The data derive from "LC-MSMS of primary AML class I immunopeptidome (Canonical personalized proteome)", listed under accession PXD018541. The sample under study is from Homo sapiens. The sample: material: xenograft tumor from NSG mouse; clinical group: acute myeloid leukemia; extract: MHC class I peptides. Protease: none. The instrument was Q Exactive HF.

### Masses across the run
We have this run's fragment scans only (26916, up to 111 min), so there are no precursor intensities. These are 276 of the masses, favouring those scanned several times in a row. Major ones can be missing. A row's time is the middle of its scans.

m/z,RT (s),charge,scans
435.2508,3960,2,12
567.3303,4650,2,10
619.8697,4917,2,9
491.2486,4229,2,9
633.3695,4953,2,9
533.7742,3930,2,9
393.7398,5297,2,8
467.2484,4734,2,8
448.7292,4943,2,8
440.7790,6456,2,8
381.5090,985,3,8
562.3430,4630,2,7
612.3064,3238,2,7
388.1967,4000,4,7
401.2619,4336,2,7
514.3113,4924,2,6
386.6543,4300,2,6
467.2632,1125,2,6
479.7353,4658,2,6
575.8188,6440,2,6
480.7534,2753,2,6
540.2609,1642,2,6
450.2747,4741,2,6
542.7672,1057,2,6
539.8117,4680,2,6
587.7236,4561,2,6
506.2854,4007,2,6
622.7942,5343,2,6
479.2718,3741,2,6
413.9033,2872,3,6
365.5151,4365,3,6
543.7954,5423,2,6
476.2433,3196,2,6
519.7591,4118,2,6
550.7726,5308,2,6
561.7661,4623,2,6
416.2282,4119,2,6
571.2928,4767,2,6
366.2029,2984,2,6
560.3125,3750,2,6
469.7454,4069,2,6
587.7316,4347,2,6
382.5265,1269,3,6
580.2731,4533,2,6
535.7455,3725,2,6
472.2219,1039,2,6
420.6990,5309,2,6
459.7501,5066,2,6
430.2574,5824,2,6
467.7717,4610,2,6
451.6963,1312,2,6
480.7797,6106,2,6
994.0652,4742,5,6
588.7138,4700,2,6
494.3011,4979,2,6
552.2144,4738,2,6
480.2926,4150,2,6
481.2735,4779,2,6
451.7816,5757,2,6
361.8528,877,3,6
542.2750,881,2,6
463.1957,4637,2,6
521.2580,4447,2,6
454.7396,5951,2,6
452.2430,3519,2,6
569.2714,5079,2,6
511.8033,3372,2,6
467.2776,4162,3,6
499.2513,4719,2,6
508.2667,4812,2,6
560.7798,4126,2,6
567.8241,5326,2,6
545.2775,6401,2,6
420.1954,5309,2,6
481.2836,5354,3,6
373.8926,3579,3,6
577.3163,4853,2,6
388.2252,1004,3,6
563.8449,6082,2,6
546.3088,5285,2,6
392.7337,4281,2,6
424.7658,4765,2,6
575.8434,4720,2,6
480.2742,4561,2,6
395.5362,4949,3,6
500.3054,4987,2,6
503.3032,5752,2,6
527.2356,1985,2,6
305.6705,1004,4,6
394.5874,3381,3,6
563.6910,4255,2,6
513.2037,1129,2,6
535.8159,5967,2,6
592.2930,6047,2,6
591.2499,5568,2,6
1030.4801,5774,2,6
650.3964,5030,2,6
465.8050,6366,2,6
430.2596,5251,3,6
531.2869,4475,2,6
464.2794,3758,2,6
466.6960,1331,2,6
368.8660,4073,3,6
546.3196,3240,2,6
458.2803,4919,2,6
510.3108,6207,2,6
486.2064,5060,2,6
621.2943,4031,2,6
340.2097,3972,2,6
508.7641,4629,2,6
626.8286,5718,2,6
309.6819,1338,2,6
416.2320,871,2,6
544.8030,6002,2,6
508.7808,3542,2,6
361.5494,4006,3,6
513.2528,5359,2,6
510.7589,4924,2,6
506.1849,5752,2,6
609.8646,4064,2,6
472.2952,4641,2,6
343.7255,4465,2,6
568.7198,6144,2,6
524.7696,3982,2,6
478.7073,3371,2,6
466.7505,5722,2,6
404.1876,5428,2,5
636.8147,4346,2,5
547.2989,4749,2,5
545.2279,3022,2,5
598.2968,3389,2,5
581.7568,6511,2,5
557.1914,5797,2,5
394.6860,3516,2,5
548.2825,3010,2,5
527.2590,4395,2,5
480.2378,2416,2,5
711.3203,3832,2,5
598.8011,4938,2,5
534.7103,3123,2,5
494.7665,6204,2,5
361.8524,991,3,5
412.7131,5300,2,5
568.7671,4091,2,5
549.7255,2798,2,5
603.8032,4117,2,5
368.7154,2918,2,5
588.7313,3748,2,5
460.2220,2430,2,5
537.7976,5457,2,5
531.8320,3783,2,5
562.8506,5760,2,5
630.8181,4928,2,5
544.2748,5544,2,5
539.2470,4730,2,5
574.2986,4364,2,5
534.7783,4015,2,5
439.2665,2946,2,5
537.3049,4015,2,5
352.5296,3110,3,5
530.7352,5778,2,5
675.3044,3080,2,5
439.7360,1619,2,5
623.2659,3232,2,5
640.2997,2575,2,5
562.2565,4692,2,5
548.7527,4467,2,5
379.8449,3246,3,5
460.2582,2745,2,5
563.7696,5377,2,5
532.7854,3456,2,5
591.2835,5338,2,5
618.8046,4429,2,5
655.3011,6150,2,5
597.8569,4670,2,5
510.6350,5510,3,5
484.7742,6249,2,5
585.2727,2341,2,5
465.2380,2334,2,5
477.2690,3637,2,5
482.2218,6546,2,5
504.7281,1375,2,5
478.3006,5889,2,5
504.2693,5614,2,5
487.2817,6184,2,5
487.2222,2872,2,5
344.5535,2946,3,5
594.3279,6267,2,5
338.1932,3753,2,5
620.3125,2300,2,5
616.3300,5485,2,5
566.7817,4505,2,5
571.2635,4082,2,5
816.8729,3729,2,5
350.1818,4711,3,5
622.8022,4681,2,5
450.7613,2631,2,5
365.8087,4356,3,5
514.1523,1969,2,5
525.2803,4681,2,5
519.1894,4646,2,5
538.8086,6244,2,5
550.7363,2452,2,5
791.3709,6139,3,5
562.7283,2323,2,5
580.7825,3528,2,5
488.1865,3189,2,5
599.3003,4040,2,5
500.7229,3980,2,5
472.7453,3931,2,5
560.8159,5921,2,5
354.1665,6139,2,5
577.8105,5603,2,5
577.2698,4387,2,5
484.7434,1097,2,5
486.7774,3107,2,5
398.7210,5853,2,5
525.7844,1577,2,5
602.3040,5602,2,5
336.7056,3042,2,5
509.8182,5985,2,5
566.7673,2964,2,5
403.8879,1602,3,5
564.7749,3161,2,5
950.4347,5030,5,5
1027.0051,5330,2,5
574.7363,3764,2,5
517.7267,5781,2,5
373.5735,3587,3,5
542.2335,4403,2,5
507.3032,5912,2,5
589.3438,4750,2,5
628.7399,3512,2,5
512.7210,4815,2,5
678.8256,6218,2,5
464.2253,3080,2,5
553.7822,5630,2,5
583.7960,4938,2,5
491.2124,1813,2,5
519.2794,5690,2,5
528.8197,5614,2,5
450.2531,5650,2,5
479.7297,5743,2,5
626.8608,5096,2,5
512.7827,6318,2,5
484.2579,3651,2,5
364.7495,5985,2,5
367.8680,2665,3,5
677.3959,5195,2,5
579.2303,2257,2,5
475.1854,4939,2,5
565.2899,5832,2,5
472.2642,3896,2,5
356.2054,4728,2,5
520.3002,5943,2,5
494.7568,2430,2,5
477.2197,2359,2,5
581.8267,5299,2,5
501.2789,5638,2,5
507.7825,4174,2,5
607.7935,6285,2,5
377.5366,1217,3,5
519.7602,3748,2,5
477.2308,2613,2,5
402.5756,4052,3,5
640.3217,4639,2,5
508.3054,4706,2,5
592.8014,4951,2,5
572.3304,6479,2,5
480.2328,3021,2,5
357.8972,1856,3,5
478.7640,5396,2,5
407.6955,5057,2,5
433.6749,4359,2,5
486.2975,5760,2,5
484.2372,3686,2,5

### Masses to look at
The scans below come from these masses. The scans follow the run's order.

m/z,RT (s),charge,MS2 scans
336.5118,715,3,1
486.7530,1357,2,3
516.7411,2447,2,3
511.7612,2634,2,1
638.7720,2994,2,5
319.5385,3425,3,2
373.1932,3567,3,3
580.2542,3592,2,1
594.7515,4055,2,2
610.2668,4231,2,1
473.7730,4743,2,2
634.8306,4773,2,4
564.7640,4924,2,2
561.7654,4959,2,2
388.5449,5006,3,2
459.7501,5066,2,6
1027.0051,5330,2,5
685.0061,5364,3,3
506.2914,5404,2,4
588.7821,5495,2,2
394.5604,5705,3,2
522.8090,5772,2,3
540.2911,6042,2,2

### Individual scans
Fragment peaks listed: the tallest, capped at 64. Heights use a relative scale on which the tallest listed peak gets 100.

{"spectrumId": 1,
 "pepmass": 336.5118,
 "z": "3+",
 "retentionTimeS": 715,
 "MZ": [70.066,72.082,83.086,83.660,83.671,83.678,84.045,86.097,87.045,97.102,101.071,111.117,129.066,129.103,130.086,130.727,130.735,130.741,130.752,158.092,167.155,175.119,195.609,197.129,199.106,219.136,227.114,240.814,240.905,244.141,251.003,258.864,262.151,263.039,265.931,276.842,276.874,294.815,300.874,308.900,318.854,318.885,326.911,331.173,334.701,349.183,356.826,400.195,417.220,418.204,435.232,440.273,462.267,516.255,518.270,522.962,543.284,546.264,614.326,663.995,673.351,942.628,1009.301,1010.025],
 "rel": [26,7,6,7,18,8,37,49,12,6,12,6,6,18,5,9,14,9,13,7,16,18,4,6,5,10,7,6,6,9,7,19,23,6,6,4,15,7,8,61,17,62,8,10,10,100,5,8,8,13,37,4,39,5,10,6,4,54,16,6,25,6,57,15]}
Plausible peptides:
- SRSSQLSSR: very strong
Identified fragments: 84.045 Q-17 immonium, 86.097 L/I immonium, 101.071 Q immonium, 158.092 y1-17, 175.119 y1, 227.114 b2-17, 244.141 b2, 262.151 y2, 331.173 b3, 349.183 y3, 400.195 b4-18, 418.204 b4, 462.267 y4, 518.270 a5, 546.264 b5

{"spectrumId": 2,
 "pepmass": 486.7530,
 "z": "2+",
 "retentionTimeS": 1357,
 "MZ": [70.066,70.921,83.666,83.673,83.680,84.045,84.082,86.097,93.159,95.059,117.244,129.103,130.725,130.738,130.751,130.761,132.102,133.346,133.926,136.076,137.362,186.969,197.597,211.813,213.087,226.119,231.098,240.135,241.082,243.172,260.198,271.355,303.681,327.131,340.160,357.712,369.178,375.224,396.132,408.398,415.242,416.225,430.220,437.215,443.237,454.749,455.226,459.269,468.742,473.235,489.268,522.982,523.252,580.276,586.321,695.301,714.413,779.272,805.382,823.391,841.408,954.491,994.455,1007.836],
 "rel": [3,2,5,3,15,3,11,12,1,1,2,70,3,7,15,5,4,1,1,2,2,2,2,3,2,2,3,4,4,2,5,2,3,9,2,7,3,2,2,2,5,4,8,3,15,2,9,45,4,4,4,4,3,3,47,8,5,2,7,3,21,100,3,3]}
Plausible peptides:
- EEKPGGDKL: very strong
Identified fragments: 70.066 P immonium, 84.045 E-18 immonium, 84.082 K-17 immonium, 86.097 L/I immonium, 132.102 y1, 231.098 a2, 241.082 b2-18, 243.172 y2-17, 260.198 y2, 327.131 int. PGGD, 357.712 y7^2, 369.178 b3-18, 375.224 y3, 455.226 int. PGGDK, 489.268 y5, 523.252 b5-18, 580.276 b6-18, 586.321 y6, 695.301 b7-18, 714.413 y7, 823.391 b8-18, 841.408 b8

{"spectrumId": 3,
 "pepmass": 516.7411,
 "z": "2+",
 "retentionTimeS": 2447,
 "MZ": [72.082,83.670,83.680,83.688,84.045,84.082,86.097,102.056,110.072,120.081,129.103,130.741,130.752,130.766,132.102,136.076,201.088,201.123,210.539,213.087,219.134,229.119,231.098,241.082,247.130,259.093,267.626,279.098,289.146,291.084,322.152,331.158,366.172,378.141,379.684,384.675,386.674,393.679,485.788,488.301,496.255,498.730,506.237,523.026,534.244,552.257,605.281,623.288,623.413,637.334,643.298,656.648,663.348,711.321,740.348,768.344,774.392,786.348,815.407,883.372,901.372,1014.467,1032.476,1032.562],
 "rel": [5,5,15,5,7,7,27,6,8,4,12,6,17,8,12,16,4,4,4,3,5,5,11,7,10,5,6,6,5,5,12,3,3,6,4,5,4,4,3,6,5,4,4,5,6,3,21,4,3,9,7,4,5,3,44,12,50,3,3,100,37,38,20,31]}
Plausible peptides:
- EEHRAYDL: very strong
Identified fragments: 84.045 E-18 immonium, 86.097 L/I immonium, 102.056 a1, 110.072 H immonium, 132.102 y1, 136.076 Y immonium, 229.119 y2-18, 231.098 a2, 241.082 b2-18, 247.130 y2, 259.093 b2, 267.626 b4-18^2, 279.098 int. YD, 378.141 b3-18, 384.675 b6-18^2, 393.679 b6^2, 506.237 int. RAYD, 534.244 b4-18, 552.257 b4, 605.281 b5-18, 623.288 b5, 637.334 y5, 768.344 b6-18, 774.392 y6, 786.348 b6, 883.372 b7-18, 901.372 b7, 1032.476 prec

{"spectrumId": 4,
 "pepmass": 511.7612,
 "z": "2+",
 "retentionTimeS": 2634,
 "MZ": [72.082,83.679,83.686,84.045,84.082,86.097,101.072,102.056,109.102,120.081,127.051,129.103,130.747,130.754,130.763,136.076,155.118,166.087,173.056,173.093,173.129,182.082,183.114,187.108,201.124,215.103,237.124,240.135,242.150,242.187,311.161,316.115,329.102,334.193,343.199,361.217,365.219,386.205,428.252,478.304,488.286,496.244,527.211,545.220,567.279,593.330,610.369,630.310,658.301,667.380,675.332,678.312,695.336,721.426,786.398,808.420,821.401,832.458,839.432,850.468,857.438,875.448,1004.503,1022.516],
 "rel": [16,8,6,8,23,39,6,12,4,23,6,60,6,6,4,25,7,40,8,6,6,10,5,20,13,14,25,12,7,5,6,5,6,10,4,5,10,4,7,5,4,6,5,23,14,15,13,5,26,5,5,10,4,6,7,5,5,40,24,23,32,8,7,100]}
Plausible peptides:
- GDEKDIKAF: very strong
Identified fragments: 84.045 E-18 immonium, 84.082 K-17 immonium, 86.097 L/I immonium, 102.056 E immonium, 120.081 F immonium, 166.087 y1, 173.056 b2, 237.124 y2, 242.187 int. IK, 361.217 y6^2, 365.219 y3, 428.252 int. DIKA, 478.304 y4, 527.211 b5-18, 545.220 b5, 593.330 y5, 630.310 a6, 658.301 b6, 721.426 y6, 786.398 b7, 832.458 y7-18, 839.432 b8-18, 850.468 y7, 857.438 b8, 1022.516 prec

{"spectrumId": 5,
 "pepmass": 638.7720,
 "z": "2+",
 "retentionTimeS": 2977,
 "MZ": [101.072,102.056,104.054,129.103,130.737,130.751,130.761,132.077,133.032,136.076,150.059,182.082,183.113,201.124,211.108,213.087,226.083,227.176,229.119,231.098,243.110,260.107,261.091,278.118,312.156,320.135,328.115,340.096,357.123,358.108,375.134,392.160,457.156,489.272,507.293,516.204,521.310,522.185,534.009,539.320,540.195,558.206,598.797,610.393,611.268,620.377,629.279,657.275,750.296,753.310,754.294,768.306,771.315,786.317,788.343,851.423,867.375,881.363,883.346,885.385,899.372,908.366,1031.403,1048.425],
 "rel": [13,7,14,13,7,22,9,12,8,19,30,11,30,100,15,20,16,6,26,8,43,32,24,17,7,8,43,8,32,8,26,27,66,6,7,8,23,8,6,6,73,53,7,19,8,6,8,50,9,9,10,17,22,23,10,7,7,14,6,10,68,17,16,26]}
Plausible peptides:
- EVPDDETVNQM: very strong
Identified fragments: 101.072 Q immonium, 102.056 a1, 104.054 M immonium, 150.059 y1, 201.124 a2, 211.108 b2-18, 229.119 b2, 260.107 y2-18, 261.091 y2-17, 278.118 y2, 312.156 int. VPD, 328.115 int. PDD, 375.134 y3-17, 392.160 y3, 457.156 int. PDDE, 558.206 int. PDDET, 657.275 int. PDDETV, 768.306 b7-18, 786.317 b7, 867.375 b8-18, 885.385 b8, 1031.403 y9-17, 1048.425 y9

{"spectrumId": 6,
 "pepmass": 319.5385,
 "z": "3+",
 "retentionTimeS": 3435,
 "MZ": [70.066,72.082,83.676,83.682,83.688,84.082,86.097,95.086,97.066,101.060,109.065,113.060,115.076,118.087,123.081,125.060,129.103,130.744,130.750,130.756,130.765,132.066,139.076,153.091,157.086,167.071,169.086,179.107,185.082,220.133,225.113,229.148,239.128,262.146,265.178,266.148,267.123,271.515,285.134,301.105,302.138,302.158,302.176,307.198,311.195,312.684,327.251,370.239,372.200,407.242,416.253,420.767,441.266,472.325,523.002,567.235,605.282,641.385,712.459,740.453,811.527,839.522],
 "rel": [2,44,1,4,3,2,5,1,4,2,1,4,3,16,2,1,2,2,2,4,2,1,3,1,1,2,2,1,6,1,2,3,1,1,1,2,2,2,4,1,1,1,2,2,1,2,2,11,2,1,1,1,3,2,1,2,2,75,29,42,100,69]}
Plausible peptides:
- GRTGLRVVV: very strong
Identified fragments: 72.082 V immonium, 86.097 L/I immonium, 118.087 y1, 312.684 b6-17^2, 372.200 b4, 472.325 y4, 641.385 b6, 712.459 a7, 740.453 b7, 811.527 a8, 839.522 b8

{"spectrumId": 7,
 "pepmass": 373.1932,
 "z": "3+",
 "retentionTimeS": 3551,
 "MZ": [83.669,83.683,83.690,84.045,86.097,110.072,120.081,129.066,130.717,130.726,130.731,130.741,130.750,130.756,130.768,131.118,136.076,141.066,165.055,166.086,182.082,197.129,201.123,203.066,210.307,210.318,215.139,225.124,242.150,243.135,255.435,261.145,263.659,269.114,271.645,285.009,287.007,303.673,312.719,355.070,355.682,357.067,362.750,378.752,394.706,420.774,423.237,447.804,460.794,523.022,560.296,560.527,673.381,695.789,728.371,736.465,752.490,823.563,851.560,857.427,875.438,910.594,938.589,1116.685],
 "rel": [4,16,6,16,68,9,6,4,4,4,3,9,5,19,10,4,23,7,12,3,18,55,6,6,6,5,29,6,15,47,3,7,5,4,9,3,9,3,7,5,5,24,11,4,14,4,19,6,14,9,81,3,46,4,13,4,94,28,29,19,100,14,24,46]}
Plausible peptides:
- ELSDIHTRF: very strong
Identified fragments: 84.045 E-18 immonium, 86.097 L/I immonium, 110.072 H immonium, 120.081 F immonium, 166.086 y1, 201.123 int. LS, 203.066 int. SD, 215.139 a2, 225.124 b2-18, 243.135 b2, 271.645 y4-18^2, 394.706 y6^2, 423.237 y3, 560.296 y4, 673.381 y5, 857.427 y7-18, 875.438 y7

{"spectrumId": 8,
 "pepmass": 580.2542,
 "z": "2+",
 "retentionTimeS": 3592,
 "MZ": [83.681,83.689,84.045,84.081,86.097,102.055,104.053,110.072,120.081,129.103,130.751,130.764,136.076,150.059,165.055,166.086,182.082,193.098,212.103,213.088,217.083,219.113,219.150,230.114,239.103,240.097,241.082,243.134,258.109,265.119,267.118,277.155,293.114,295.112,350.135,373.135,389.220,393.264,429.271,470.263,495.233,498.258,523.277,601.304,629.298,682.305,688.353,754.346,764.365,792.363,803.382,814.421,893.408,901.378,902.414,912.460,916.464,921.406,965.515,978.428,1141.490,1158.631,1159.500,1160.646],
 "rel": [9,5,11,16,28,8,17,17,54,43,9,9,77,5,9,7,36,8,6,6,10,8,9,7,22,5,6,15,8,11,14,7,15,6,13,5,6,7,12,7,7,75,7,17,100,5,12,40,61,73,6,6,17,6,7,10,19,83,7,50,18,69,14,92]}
Plausible peptides:
- GRFHMYEGY: very strong
Identified fragments: 84.045 E-18 immonium, 102.055 E immonium, 104.053 M immonium, 110.072 H immonium, 120.081 F immonium, 136.076 Y immonium, 182.082 y1, 239.103 y2, 265.119 int. YE-28, 267.118 int. MY-28, 293.114 int. YE, 295.112 int. MY, 350.135 y3-18, 470.263 a4, 498.258 b4, 601.304 a5, 629.298 b5, 764.365 a6, 792.363 b6, 893.408 a7, 921.406 b7, 978.428 b8, 1159.500 prec

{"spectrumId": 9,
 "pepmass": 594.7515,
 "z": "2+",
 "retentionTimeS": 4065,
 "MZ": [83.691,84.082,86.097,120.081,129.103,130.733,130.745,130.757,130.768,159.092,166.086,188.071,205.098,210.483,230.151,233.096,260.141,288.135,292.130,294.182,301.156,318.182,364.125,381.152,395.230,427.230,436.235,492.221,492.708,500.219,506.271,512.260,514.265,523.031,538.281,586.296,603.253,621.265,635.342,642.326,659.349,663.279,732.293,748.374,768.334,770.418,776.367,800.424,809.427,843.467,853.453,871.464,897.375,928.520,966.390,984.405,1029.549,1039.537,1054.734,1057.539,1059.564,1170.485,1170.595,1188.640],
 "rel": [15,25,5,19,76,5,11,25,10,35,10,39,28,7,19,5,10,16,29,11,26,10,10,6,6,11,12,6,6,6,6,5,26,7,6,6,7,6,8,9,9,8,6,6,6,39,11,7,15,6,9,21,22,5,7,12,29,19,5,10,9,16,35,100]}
Plausible peptides:
- [Gln->pyro-Glu]-QDHKEFESW: very strong
Identified fragments: 84.082 K-17 immonium, 120.081 F immonium, 159.092 W immonium, 205.098 y1, 292.130 y2, 364.125 b3, 492.221 b4, 492.708 b8^2, 603.253 b5-18, 621.265 b5, 768.334 b6, 897.375 b7, 966.390 b8-18, 984.405 b8
Another precursor seems to contribute: EMKEYITKF [z=2] - 166.086 y1, 294.182 y2, 395.230 y3, 800.424 y6, 928.520 y7, 1059.564 y8

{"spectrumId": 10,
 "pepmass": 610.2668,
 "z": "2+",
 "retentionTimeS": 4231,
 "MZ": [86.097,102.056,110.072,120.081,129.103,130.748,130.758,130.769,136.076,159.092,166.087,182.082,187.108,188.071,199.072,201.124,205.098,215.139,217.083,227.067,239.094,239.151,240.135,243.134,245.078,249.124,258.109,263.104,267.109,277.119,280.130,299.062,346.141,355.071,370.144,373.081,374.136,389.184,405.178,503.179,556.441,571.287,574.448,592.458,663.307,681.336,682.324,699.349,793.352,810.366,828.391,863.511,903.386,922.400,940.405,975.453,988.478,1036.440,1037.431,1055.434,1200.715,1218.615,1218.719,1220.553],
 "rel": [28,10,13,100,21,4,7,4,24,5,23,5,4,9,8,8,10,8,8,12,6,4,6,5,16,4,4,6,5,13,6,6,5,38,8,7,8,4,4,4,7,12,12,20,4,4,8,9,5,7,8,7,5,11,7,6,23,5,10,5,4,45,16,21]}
Plausible peptides:
- EDFEQKYNF: very strong
Identified fragments: 102.056 a1, 120.081 F immonium, 136.076 Y immonium, 166.087 y1, 217.083 a2, 227.067 b2-18, 245.078 b2, 249.124 int. FE-28, 258.109 int. EQ, 263.104 y2-17, 277.119 int. FE, 280.130 y2, 374.136 b3-18, 405.178 int. FEQ, 503.179 b4-18, 571.287 y4, 682.324 y5-17, 699.349 y5, 828.391 y6, 922.400 b7-18, 940.405 b7, 975.453 y7, 1036.440 b8-18, 1037.431 b8-17

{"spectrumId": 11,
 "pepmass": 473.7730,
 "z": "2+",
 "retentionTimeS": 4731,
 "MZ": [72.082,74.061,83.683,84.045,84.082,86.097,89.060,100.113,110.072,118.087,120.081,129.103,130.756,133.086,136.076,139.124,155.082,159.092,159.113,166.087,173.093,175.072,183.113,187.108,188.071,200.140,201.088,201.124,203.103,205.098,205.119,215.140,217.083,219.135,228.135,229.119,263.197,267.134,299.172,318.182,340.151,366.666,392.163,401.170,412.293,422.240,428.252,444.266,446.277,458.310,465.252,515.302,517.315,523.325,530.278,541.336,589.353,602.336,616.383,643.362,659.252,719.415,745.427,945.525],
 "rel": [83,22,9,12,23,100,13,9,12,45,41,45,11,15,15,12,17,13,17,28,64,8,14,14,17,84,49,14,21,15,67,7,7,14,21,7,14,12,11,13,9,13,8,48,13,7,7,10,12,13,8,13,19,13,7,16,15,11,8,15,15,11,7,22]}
Plausible peptides:
- NLAKCIVSV: very strong
Identified fragments: 72.082 V immonium, 84.082 K-17 immonium, 86.097 L/I immonium, 118.087 y1, 187.108 y2-18, 200.140 a2, 205.119 y2, 228.135 b2, 299.172 b3, 444.266 int. KCIV, 530.278 b5, 643.362 b6, 719.415 y7

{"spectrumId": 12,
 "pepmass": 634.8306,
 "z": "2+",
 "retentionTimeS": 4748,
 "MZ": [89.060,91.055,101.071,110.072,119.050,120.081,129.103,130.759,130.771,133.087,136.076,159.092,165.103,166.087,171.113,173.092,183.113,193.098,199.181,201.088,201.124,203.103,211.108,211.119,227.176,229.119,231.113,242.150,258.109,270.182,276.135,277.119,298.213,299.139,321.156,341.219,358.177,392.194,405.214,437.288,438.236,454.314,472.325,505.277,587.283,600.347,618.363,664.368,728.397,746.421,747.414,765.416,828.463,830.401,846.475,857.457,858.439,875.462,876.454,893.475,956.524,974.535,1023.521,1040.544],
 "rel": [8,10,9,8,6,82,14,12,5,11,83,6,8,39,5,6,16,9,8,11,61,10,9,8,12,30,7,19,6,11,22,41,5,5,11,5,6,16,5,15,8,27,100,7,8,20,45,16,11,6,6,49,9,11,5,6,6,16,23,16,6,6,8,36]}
Plausible peptides:
- EVFQTKIQEF: very strong
Identified fragments: 101.071 Q immonium, 120.081 F immonium, 166.087 y1, 201.124 a2, 211.108 b2-18, 229.119 b2, 242.150 int. IQ, 258.109 int. QE, 276.135 int. FQ, 277.119 y2-18, 358.177 b3-18, 438.236 y7-18^2, 505.277 int. FQTK, 587.283 b5-18, 664.368 y5, 765.416 y6, 828.463 b7-18, 846.475 b7, 875.462 y7-18, 876.454 y7-17, 893.475 y7, 956.524 b8-18, 974.535 b8, 1023.521 y8-17, 1040.544 y8

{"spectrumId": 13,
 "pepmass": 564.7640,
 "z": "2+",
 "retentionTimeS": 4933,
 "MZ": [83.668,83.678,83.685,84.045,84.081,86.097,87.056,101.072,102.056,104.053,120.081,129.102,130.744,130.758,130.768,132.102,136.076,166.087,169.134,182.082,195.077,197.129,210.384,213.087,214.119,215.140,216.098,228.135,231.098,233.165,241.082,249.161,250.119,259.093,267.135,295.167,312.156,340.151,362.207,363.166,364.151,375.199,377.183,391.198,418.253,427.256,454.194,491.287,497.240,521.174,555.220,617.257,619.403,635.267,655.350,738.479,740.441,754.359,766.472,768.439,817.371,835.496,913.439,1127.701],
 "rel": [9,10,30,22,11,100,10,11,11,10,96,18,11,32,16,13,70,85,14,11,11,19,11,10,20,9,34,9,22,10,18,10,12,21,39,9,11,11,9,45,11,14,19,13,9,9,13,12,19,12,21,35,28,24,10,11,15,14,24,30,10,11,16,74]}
Plausible peptides:
- EEVNYINTF: very strong
Identified fragments: 84.045 E-18 immonium, 86.097 L/I immonium, 87.056 N immonium, 102.056 a1, 120.081 F immonium, 136.076 Y immonium, 166.087 y1, 214.119 int. VN, 216.098 int. NT, 228.135 int. IN, 231.098 a2, 241.082 b2-18, 259.093 b2, 267.135 y2, 340.151 b3-18, 363.166 y3-18, 364.151 y3-17, 377.183 int. VNY, 391.198 int. NYI, 454.194 b4-18, 617.257 b5-18, 635.267 b5

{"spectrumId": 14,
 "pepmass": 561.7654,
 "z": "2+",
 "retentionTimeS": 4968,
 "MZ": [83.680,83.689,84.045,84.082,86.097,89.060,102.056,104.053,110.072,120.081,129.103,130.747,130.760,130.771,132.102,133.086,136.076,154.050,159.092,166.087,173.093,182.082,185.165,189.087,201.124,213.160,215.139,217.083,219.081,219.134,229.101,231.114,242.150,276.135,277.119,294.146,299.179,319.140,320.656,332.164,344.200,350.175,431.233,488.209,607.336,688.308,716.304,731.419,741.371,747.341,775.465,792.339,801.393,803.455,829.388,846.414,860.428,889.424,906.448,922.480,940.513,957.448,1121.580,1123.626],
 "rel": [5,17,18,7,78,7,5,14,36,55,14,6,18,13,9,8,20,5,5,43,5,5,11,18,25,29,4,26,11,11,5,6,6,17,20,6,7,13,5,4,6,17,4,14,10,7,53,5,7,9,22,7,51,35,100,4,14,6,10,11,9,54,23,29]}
Plausible peptides:
- SEDRPMLQF: very strong
Identified fragments: 84.045 E-18 immonium, 86.097 L/I immonium, 102.056 E immonium, 104.053 M immonium, 120.081 F immonium, 166.087 y1, 189.087 a2, 217.083 b2, 229.101 int. PM, 242.150 int. LQ, 276.135 y2-18, 277.119 y2-17, 294.146 y2, 488.209 b4, 688.308 a6, 716.304 b6, 801.393 a7, 829.388 b7, 889.424 y7-17, 906.448 y7, 957.448 b8

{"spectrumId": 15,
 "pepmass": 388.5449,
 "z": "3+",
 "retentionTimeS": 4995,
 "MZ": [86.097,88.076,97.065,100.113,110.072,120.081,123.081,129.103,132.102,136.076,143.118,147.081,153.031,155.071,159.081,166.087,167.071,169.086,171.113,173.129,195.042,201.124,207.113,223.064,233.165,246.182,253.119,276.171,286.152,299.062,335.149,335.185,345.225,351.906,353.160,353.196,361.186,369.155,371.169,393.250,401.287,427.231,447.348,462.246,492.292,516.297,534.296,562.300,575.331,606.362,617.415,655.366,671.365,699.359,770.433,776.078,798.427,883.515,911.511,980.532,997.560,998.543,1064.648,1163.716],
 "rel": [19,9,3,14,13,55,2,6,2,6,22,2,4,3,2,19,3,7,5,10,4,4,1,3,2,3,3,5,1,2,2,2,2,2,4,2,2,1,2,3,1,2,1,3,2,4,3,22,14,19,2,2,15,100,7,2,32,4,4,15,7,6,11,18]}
Plausible peptides:
- RELYHVISF: very strong
Identified fragments: 86.097 L/I immonium, 110.072 H immonium, 120.081 F immonium, 136.076 Y immonium, 166.087 y1, 173.129 int. IS-28, 201.124 int. IS, 253.119 y2, 286.152 b2, 562.300 b4, 671.365 a5, 699.359 b5, 770.433 a6, 798.427 b6, 883.515 a7, 911.511 b7, 980.532 b8-18, 998.543 b8

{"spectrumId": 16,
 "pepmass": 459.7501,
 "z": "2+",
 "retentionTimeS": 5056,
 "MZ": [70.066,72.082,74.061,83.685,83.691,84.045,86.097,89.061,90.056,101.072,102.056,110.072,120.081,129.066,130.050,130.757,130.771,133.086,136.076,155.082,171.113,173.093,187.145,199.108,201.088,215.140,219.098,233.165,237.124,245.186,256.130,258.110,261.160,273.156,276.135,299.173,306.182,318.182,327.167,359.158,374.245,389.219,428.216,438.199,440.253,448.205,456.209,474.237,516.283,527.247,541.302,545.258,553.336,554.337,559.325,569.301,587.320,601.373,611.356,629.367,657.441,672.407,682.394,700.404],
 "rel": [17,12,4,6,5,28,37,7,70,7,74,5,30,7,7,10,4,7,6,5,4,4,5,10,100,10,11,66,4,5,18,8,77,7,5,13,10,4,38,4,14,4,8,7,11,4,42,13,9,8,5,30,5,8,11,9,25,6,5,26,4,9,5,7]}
Plausible peptides:
- FLLPTGAEA: very strong
Identified fragments: 70.066 P immonium, 74.061 T immonium, 84.045 E-18 immonium, 86.097 L/I immonium, 90.056 y1, 101.072 int. GA-28, 102.056 E immonium, 120.081 F immonium, 129.066 int. GA, 171.113 int. PT-28, 199.108 int. PT, 201.088 y2-18, 219.098 y2, 233.165 a2, 256.130 int. PTG, 258.110 int. GAE, 261.160 b2, 327.167 int. PTGA, 359.158 int. TGAE, 374.245 b3, 448.205 y5, 456.209 int. PTGAE, 527.247 y6-18, 545.258 y6, 554.337 b5-18, 601.373 a6, 611.356 b6-18, 629.367 b6, 672.407 a7, 682.394 b7-18, 700.404 b7

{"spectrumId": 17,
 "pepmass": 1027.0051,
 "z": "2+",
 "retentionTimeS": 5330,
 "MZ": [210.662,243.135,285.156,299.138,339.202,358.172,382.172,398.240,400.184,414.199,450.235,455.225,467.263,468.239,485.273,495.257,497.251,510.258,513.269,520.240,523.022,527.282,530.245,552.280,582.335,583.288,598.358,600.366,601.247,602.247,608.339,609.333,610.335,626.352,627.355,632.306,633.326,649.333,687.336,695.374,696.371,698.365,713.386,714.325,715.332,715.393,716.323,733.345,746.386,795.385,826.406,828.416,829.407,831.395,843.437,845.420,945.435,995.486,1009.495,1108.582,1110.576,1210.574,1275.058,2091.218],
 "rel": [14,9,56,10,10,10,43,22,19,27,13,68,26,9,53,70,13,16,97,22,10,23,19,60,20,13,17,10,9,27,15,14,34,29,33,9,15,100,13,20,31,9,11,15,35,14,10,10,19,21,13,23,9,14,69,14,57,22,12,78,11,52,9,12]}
Plausible peptides:
- GVAGMPPFGMPPAPPPPPPQN: strong
Identified fragments: 285.156 b4, 358.172 y3, 455.225 y4, 530.245 int. PPFGM, 552.280 y5, 632.306 y6-17, 649.333 y6, 746.386 y7, 826.406 y8-17, 843.437 y8, 945.435 b10, 1108.582 y11, 1210.574 b13

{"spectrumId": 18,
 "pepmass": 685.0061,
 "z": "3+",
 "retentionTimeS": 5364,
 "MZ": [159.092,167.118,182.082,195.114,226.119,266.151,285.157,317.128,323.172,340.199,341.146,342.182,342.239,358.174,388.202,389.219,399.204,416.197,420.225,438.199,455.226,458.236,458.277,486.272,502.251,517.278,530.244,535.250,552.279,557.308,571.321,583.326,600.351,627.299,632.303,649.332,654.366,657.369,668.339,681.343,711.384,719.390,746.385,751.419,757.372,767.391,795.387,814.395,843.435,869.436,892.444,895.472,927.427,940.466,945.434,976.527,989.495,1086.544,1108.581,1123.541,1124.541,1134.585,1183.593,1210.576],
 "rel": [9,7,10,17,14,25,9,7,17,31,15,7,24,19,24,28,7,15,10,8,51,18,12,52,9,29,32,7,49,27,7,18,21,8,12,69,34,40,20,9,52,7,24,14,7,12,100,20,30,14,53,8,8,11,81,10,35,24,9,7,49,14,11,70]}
Same neutral mass as scan 17, in a different charge state. Shared peaks include that scan's b13, y3, y4, y5, y6, y7, y8 and y11.
Plausible peptides:
- GVAGMPPFGMPPAPPPPPPQN: very strong
Identified fragments: 266.151 int. PPA, 285.157 b4, 323.172 int. PPQ, 341.146 y3-17, 342.182 int. PPF, 358.174 y3, 388.202 a5, 389.219 int. PPPP, 399.204 int. PPFG, 416.197 b5, 420.225 int. PPPQ, 438.199 y4-17, 455.226 y4, 486.272 int. PPPPP, 517.278 int. PPPPQ, 530.244 int. PPFGM, 535.250 y5-17, 552.279 y5, 557.308 int. PPAPPP, 583.326 int. PPPPPP, 627.299 int. PPFGMP, 632.303 y6-17, 649.332 y6, 746.385 y7, 757.372 b8, 814.395 b9, 843.435 y8, 927.427 b10-18, 945.434 b10, 1108.581 y11, 1210.576 b13

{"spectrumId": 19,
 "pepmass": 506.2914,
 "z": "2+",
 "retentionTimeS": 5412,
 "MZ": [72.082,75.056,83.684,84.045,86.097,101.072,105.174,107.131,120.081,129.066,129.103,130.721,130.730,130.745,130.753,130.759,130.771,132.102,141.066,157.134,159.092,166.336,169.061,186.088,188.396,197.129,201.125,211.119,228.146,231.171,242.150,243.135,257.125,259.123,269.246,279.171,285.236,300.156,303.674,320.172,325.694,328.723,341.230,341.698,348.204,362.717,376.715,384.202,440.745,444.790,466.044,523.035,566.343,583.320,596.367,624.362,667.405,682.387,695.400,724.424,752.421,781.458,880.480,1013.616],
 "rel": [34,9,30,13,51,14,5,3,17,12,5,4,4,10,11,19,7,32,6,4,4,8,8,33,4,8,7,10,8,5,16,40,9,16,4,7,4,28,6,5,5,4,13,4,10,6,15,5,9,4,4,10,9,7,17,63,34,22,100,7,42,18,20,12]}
Plausible peptides:
- ARLPWAGQL: very strong
Identified fragments: 84.045 Q-17 immonium, 86.097 L/I immonium, 101.072 Q immonium, 129.066 int. AG, 132.102 y1, 159.092 W immonium, 186.088 int. GQ, 211.119 b2-17, 228.146 b2, 242.150 y2-18, 243.135 y2-17, 257.125 int. AGQ, 300.156 y3-17, 341.230 b3, 348.204 b6^2, 376.715 b7^2, 440.745 b8^2, 596.367 a5, 624.362 b5, 667.405 a6, 695.400 b6, 724.424 a7, 752.421 b7, 880.480 b8

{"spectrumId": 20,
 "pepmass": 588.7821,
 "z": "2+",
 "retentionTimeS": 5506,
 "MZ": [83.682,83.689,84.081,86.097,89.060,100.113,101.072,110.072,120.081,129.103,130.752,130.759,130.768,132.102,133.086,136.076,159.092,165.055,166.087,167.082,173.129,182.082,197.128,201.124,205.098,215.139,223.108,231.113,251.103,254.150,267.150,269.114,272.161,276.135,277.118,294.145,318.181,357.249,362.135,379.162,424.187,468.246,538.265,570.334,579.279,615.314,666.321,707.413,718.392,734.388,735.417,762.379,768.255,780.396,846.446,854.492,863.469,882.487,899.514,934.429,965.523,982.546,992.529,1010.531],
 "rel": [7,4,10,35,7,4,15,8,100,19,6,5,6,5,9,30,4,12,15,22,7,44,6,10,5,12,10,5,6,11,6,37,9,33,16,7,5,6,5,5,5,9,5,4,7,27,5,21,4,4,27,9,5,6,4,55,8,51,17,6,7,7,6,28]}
Plausible peptides:
- ELKDFFQSY: very strong
Identified fragments: 84.081 K-17 immonium, 86.097 L/I immonium, 101.072 Q immonium, 120.081 F immonium, 136.076 Y immonium, 182.082 y1, 215.139 a2, 251.103 y2-18, 269.114 y2, 379.162 y3-18, 468.246 b4-18, 538.265 int. KDFF, 615.314 b5-18, 762.379 b6-18, 780.396 b6, 934.429 y7

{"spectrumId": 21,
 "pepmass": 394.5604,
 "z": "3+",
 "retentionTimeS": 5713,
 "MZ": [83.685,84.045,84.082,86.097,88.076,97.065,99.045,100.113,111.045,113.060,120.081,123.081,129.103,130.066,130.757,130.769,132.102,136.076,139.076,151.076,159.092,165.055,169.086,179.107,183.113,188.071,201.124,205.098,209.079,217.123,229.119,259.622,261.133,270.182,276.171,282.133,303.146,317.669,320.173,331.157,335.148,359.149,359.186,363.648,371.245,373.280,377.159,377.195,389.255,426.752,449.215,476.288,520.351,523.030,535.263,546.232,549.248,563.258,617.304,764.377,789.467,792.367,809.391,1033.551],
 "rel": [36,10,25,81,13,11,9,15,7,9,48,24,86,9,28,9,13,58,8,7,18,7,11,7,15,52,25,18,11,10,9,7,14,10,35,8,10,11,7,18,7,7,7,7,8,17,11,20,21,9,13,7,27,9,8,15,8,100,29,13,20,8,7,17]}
Plausible peptides:
- YRENVFKLL: very strong
Identified fragments: 84.045 E-18 immonium, 84.082 K-17 immonium, 86.097 L/I immonium, 120.081 F immonium, 132.102 y1, 136.076 Y immonium, 282.133 b4^2, 303.146 b2-17, 320.173 b2, 373.280 y3, 389.255 int. FKL, 449.215 b3, 520.351 y4, 535.263 a4, 546.232 b4-17, 563.258 b4, 792.367 b6-17, 809.391 b6, 1033.551 b8-17

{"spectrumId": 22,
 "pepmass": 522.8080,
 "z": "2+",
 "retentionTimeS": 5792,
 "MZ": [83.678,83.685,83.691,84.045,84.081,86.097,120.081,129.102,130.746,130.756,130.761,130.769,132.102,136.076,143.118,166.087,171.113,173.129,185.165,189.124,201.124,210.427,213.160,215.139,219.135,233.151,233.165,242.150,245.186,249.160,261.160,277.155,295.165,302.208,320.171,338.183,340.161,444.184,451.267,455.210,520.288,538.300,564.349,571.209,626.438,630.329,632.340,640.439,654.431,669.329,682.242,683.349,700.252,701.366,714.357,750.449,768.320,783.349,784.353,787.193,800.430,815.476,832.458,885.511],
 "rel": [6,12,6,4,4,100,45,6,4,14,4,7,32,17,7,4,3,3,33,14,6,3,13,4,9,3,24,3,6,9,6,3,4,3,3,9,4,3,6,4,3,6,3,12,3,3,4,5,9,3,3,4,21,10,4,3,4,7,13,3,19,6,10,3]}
Plausible peptides: not identified

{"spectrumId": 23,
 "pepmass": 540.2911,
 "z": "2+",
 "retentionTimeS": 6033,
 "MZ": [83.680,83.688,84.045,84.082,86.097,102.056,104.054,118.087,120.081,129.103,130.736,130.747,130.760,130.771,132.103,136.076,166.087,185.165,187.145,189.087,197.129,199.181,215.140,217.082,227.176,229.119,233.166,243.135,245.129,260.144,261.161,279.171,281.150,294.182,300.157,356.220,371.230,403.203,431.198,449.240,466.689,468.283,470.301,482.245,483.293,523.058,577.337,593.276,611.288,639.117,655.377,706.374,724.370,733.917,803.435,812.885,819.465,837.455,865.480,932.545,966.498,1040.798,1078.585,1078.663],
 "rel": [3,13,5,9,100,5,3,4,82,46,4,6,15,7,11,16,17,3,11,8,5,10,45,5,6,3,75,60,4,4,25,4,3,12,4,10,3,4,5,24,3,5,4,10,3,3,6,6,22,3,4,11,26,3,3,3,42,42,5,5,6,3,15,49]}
Plausible peptides:
- LEIIEGMKF: strong
Identified fragments: 84.045 E-18 immonium, 84.082 K-17 immonium, 86.097 L/I immonium, 102.056 E immonium, 104.054 M immonium, 120.081 F immonium, 166.087 y1, 199.181 int. II-28, 215.140 a2, 227.176 int. II, 243.135 b2, 260.144 int. MK, 294.182 y2, 300.157 int. IEG, 356.220 b3, 431.198 int. IEGM, 449.240 b8-17^2, 482.245 y4, 593.276 y5-18, 611.288 y5, 724.370 y6, 837.455 y7, 966.498 y8

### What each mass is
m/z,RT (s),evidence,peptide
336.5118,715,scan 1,SRSSQLSSR
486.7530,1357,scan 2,EEKPGGDKL
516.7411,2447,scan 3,EEHRAYDL
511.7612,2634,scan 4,GDEKDIKAF
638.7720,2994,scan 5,EVPDDETVNQM
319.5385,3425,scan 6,GRTGLRVVV
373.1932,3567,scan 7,ELSDIHTRF
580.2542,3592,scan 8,GRFHMYEGY
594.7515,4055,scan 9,[Gln->pyro-Glu]-QDHKEFESW
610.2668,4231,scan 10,EDFEQKYNF
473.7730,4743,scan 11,NLAKCIVSV
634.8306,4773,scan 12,EVFQTKIQEF
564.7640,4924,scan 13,EEVNYINTF
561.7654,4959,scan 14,SEDRPMLQF
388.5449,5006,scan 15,RELYHVISF
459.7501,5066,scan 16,FLLPTGAEA
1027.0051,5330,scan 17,GVAGMPPFGMPPAPPPPPPQN
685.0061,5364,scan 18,GVAGMPPFGMPPAPPPPPPQN
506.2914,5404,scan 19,ARLPWAGQL
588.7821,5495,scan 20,ELKDFFQSY
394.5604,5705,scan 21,YRENVFKLL
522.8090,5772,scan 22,no label
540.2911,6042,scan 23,LEIIEGMKF